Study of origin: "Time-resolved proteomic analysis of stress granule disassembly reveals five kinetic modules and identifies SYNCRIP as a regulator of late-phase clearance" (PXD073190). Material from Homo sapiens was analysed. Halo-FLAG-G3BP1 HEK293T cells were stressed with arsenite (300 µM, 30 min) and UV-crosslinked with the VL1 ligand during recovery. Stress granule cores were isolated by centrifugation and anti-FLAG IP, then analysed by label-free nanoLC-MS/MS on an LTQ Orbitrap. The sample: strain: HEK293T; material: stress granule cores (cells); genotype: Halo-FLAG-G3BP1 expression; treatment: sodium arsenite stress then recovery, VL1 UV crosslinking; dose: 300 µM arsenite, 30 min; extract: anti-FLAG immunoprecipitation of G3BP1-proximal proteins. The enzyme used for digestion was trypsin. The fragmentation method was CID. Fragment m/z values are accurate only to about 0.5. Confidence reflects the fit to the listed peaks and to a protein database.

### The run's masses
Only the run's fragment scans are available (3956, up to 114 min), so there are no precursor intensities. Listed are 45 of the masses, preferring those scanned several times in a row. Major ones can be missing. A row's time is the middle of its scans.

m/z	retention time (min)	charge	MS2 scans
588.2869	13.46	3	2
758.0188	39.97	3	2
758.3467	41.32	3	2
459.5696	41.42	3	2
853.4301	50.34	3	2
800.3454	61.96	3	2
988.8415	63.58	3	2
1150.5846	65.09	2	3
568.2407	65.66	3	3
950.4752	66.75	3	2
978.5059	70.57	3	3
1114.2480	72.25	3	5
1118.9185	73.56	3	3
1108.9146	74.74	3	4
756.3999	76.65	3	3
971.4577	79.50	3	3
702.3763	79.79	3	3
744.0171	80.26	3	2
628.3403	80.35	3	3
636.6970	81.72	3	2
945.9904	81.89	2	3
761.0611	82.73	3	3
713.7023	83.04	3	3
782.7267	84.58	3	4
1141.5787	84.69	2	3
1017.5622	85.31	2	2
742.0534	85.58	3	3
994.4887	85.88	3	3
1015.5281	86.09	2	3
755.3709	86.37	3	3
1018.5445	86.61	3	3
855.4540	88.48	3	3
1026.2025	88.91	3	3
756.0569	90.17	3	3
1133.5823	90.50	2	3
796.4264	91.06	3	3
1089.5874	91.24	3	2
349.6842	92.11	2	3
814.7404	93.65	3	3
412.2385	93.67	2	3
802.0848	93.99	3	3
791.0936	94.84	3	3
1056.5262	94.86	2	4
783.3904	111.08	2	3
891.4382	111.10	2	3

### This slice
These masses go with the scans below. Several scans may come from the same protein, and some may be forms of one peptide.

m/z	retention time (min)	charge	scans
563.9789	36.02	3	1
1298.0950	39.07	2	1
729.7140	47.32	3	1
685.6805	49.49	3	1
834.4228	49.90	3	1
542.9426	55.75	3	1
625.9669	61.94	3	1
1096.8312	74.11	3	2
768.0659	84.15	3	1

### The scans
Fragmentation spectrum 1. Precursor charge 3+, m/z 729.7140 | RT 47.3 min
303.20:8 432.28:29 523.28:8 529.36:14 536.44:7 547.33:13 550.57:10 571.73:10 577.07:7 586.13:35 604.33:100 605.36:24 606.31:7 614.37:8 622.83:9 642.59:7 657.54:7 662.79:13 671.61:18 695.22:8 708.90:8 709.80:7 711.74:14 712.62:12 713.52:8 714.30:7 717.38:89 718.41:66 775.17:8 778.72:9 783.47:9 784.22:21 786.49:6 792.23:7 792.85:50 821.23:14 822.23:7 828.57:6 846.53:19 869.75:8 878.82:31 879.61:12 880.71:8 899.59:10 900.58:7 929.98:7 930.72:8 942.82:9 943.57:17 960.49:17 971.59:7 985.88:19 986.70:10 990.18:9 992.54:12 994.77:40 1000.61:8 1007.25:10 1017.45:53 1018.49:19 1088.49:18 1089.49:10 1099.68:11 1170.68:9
Fragment matches: 303.20 [y(3)], 432.28 [y(4)], 547.33 [y(5)], 604.33 [y(6)], 717.38 [y(7)], 846.53 [y(8)], 960.49 [y(9)], 1017.45 [y(10)], 1088.49 [y(11)], 929.98 [y(18)++], 994.77 [y(19)++], 529.36 [b(5)], 657.54 [b(6)], 786.49 [b(7)], 899.59 [b(8)], 1099.68 [b(10)], 550.57 [b(10)++], 1170.68 [b(11)], 586.13 [b(11)++], 614.37 [b(12)++], 671.61 [b(13)++], 792.85 [b(15)++], 878.82 [b(17)++], 971.59 [b(19)++], 1007.25 [b(20)++], 828.57 [y(8)-H2O], 577.07 [b(11)-H2O++], 783.47 [b(15)-H2O++], 869.75 [b(17)-H2O++], 605.36 [y(6) isotope], 900.58 [b(8) isotope], 1018.49 [y(10) isotope], 1089.49 [y(11) isotope]
Putative peptide: AKESLKELSLAGNELGDEGAR
Conf.: 0.99
Competing matches: nothing close
Protein: Ribonuclease inhibitor (RNH1, P13489)

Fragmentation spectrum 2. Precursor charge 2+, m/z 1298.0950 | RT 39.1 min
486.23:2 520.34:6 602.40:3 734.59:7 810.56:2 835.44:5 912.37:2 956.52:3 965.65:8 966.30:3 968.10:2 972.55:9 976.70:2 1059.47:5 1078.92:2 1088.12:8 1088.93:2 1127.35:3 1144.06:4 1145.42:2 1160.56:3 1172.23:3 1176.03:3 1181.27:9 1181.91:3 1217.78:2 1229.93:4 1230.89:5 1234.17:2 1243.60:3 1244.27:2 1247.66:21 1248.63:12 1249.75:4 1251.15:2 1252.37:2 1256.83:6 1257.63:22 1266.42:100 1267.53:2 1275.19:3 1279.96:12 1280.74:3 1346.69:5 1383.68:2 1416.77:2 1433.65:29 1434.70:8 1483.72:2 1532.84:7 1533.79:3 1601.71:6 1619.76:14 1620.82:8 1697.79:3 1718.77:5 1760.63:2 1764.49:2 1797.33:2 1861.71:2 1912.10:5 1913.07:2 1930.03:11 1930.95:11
Fragment matches: 520.34 [y(6)], 734.59 [y(8)], 835.44 [y(9)], 972.55 [y(10)], 1059.47 [y(11)], 1160.56 [y(12)], 1247.66 [y(13)], 1346.69 [y(14)], 1433.65 [y(15)], 1532.84 [y(16)], 1619.76 [y(17)], 810.56 [y(17)++], 1930.03 [y(20)], 965.65 [y(20)++], 1181.27 [y(24)++], 1416.77 [y(15)-NH3], 1912.10 [y(20)-H2O], 956.52 [y(20)-H2O++], 1172.23 [y(24)-H2O++], 1145.42 [b(11)-NH3], 1248.63 [y(13) isotope], 1434.70 [y(15) isotope], 1533.79 [y(16) isotope], 1620.82 [y(17) isotope], 1930.95 [y(20) isotope]
Putative peptide: M[Oxidation]SGE[Methyl]C[Carbamidomethyl]APNVSVSVSTSHTTISGGGSR
Conf.: 0.75
Competing matches: something unlisted (0.25)
Protein: Keratin, type II cytoskeletal 1 (KRT1, P04264) (or a close relative), a common contaminant, if the peptide is right

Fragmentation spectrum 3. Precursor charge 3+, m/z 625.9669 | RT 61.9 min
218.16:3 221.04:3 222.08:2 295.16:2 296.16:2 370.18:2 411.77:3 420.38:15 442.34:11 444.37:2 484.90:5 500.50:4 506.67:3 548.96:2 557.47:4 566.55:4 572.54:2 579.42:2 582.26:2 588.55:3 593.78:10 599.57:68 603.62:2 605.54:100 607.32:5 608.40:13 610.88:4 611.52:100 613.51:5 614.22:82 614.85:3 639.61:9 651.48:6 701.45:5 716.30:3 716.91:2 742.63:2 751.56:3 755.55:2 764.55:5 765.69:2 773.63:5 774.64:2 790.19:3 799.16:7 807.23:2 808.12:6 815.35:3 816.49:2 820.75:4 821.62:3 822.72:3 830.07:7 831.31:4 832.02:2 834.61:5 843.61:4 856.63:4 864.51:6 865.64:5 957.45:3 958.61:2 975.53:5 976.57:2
Fragment matches: 218.16 [y(2)], 444.37 [y(4)], 572.54 [y(5)], 701.45 [y(6)], 864.51 [y(7)], 639.61 [y(10)++], 442.34 [b(7)++]
Putative peptide: TLNDMRQEYEQLIAK, carrying an aluminium ion in place of three protons (+23.958 Da) at an undetermined site
Conf.: 0.90
Competing matches: nothing close
Protein: Keratin, type I cytoskeletal 9 (KRT9, P35527) (or a close relative), a common contaminant

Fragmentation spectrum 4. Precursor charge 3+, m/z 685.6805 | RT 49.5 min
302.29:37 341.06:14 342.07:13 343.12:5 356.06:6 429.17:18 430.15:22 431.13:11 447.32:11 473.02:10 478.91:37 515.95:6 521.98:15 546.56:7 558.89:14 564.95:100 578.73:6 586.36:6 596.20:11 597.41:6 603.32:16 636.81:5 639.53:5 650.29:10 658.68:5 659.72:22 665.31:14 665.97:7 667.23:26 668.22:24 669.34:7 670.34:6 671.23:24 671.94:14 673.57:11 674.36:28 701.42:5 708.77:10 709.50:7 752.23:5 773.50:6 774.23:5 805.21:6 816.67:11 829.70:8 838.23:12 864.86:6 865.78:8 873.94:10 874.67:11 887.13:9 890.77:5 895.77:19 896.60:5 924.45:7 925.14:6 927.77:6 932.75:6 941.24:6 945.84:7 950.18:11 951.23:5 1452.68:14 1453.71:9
Fragment matches: 447.32 [y(4)], 603.32 [y(5)], 302.29 [y(5)++], 473.02 [y(8)++], 546.56 [y(9)++], 596.20 [y(10)++], 674.36 [y(11)++], 478.91 [y(12)+++], 521.98 [y(13)+++], 564.95 [y(14)+++], 636.81 [y(16)+++], 1452.68 [b(12)], 805.21 [b(13)++], 890.77 [b(15)++], 941.24 [b(16)++], 429.17 [y(4)-H2O], 430.15 [y(4)-NH3], 586.36 [y(5)-NH3], 701.42 [y(6)-NH3], 1453.71 [b(12) isotope]
Putative peptide: FTDEESRVFLLDRGNTR
Conf.: 0.99
Competing matches: nothing close
Protein: Bcl-2-associated transcription factor 1 (BCLAF1, Q9NYF8)

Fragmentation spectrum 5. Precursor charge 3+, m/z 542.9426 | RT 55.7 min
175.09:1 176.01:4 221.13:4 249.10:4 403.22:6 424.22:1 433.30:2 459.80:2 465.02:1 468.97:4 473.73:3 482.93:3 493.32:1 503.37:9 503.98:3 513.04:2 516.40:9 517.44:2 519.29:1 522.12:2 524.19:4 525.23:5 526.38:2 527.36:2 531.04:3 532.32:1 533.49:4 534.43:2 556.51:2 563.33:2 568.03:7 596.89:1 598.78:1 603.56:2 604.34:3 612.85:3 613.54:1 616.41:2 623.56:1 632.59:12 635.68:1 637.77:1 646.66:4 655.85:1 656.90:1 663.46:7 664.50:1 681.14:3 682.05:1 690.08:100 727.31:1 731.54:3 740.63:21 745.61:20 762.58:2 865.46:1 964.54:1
Fragment matches: 403.22 [y(3)], 516.40 [y(4)], 663.46 [y(5)], 503.37 [y(8)++], 568.03 [y(9)++], 632.59 [y(10)++], 690.08 [y(11)++], 740.63 [y(12)++], 249.10 [b(2)], 433.30 [b(7)++], 482.93 [b(8)++], 612.85 [b(10)++], 745.61 [y(6)-NH3], 731.54 [y(12)-H2O++], 473.73 [b(8)-H2O++], 221.13 [a(2)], 517.44 [y(4) isotope], 664.50 [y(5) isotope]
Putative peptide: FTDEESRVFLLDR
Conf.: 0.99
Competing matches: nothing close
Protein: Bcl-2-associated transcription factor 1 (BCLAF1, Q9NYF8)

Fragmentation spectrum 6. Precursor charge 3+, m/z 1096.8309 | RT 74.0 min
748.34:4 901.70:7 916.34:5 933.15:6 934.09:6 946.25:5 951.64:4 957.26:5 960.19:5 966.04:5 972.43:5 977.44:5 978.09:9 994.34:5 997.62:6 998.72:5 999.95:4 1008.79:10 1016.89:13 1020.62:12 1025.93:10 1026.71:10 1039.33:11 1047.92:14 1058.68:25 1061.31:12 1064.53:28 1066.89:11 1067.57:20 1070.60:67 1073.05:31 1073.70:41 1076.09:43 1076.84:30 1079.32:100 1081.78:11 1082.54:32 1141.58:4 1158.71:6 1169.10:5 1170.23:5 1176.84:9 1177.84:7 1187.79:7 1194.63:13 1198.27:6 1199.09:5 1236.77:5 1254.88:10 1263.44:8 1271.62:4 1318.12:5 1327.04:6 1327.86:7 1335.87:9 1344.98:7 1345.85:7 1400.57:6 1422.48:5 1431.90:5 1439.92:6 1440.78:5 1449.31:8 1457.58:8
Fragment matches: 748.34 [y(7)], 1020.62 [y(10)], 1194.63 [y(12)], 1058.68 [y(28)+++], 1047.92 [b(17)++], 1449.31 [b(25)++], 1254.88 [y(23)-H2O++], 1039.33 [b(17)-H2O++], 1082.54 [b(18)-H2O++], 1335.87 [b(23)++ or b(11)]
Putative peptide: DIENQYETQITQIEHEVSSSGQEVQSSAK plus an aluminium ion in place of three protons (+23.958 Da), site not determined
Conf.: 0.40
Competing matches: something unlisted (0.60)
Protein: Keratin, type I cytoskeletal 9 (KRT9, P35527) (or a close relative), a common contaminant, if the peptide is right

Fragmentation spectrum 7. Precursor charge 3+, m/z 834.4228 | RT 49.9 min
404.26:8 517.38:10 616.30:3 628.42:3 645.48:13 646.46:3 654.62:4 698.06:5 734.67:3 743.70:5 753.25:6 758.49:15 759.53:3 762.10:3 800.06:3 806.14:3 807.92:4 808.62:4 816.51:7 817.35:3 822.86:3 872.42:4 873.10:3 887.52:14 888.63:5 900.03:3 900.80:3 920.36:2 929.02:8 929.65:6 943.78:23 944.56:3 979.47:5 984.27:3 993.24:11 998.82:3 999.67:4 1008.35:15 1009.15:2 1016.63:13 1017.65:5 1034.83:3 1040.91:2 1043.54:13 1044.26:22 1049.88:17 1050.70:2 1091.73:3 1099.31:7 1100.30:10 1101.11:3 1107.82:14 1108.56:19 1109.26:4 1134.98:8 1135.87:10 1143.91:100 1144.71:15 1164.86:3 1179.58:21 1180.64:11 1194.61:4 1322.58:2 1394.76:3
Fragment matches: 404.26 [y(4)], 517.38 [y(5)], 645.48 [y(6)], 758.49 [y(7)], 887.52 [y(8)], 1016.63 [y(9)], 1179.58 [y(10)], 654.62 [y(11)++], 1394.76 [y(12)], 698.06 [y(12)++], 762.10 [y(13)++], 900.03 [y(15)++], 943.78 [y(16)++], 1008.35 [y(17)++], 1043.54 [y(18)++], 1143.91 [y(20)++], 616.30 [b(6)], 816.51 [b(8)], 979.47 [b(9)], 1194.61 [b(11)], 807.92 [b(14)++], 872.42 [b(15)++], 929.02 [b(16)++], 993.24 [b(17)++], 1049.88 [b(18)++], 1100.30 [b(19)++], 1135.87 [b(20)++], 628.42 [y(6)-NH3], 646.46 [y(6) isotope], 759.53 [y(7) isotope], 817.35 [b(8) isotope], 888.63 [y(8) isotope], 1017.65 [y(9) isotope], 1180.64 [y(10) isotope]
Putative peptide: SKAEAESLYQSKYEELQITAGR
Conf.: 0.99
Competing matches: nothing close
Protein: Keratin, type II cytoskeletal 1 (KRT1, P04264) (or a close relative), a common contaminant

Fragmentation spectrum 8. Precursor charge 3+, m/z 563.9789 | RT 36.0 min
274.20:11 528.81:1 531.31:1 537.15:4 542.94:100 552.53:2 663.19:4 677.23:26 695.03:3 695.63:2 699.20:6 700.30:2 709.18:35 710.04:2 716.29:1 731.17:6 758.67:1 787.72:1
Fragment matches: 274.20 [y(2)], 709.18 [b(12)++]
Putative peptide: VLSNRPIM[Oxidation]FRGEVR
Conf.: 0.60
Competing matches: something unlisted (0.40)
Protein: Ras GTPase-activating protein-binding protein 1 (G3BP1, Q13283), if the peptide is right

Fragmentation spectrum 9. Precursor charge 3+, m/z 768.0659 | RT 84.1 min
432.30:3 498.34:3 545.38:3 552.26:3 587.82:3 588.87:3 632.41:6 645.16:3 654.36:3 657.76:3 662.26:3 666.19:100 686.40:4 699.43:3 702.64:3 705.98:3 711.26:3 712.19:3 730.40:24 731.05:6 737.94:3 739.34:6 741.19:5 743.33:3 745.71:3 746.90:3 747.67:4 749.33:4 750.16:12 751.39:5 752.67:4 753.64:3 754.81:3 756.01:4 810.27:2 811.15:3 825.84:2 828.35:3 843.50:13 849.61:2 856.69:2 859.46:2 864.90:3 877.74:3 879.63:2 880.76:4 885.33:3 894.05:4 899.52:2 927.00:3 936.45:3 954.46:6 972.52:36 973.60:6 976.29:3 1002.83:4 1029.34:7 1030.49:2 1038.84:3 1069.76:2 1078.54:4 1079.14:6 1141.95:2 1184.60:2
Fragment matches: 432.30 [y(3)], 545.38 [y(4)], 632.41 [y(5)], 588.87 [y(9)++], 666.19 [y(11)++], 894.05 [y(15)++], 972.52 [b(8)], 730.40 [b(6) or y(12)++], 843.50 [b(7) or y(14)++], 973.60 [b(8) isotope]
Putative peptide: LLC[Carbamidomethyl]ETLLEPGC[Propionamide]QLESLWVK
Conf.: 0.85
Competing matches: something unlisted (0.15)
Protein: Ribonuclease inhibitor (RNH1, P13489)

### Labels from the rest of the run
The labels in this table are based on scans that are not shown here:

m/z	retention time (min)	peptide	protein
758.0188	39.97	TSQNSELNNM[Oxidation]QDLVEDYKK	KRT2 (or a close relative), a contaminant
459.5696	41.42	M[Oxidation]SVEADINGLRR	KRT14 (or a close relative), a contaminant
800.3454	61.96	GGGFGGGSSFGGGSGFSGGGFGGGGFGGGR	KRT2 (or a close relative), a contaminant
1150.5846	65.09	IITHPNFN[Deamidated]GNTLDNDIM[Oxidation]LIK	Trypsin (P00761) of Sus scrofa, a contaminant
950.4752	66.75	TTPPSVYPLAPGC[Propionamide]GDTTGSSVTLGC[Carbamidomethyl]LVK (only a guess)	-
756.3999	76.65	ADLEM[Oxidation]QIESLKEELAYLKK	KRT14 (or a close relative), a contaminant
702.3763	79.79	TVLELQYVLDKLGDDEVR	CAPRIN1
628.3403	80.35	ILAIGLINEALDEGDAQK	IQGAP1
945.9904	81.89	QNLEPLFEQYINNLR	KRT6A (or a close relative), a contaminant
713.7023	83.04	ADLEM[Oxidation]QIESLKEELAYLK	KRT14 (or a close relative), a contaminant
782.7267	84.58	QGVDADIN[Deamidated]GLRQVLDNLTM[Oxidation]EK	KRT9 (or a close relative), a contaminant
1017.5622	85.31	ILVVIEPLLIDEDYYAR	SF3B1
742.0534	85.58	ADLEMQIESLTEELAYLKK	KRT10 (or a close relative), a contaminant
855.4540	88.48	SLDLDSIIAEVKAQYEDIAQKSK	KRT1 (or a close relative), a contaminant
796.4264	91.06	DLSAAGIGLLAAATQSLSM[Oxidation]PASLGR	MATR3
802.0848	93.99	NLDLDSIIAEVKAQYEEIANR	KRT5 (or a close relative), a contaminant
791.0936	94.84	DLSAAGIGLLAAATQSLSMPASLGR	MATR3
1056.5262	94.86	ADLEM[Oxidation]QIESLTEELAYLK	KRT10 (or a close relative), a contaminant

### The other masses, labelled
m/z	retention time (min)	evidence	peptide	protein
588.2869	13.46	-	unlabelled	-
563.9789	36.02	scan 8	VLSNRPIM[Oxidation]FRGEVR (uncertain)	G3BP1, if the peptide is right
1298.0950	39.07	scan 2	M[Oxidation]SGE[Methyl]C[Carbamidomethyl]APNVSVSVSTSHTTISGGGSR (uncertain)	KRT1 (or a close relative), a contaminant, if the peptide is right
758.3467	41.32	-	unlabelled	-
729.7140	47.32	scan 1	AKESLKELSLAGNELGDEGAR	RNH1
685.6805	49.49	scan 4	FTDEESRVFLLDRGNTR	BCLAF1
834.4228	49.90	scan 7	SKAEAESLYQSKYEELQITAGR	KRT1 (or a close relative), a contaminant
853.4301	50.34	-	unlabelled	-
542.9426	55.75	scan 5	FTDEESRVFLLDR	BCLAF1
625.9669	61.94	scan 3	TLNDMRQEYEQLIAK and an aluminium ion in place of three protons (+23.958 Da), position not fixed by the fragments	KRT9 (or a close relative), a contaminant
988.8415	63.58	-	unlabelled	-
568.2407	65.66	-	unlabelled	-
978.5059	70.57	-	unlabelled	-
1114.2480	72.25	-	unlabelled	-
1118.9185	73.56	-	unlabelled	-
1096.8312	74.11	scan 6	DIENQYETQITQIEHEVSSSGQEVQSSAK plus an aluminium ion in place of three protons (+23.958 Da), site not determined (only a guess)	KRT9 (or a close relative), a contaminant, if the peptide is right
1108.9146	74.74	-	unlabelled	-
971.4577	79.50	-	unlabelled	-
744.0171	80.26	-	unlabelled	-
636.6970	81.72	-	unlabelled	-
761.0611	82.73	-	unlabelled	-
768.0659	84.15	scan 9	LLC[Carbamidomethyl]ETLLEPGC[Propionamide]QLESLWVK	RNH1
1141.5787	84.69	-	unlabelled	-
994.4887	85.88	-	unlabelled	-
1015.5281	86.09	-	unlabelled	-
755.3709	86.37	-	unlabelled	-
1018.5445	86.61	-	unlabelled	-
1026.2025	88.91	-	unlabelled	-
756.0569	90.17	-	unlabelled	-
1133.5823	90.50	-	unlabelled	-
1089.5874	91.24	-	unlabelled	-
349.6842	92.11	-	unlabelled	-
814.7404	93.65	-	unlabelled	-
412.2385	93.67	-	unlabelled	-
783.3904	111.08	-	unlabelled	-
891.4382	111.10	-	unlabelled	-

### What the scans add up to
- Scans 1 and 9: 2 peptides of Ribonuclease inhibitor (RNH1, P13489). These scans cover residues 282-321 of its 461 residues.
- Scans 4 and 5: 2 peptides of Bcl-2-associated transcription factor 1 (BCLAF1, Q9NYF8). These scans cover residues 340-356 of its 920 residues.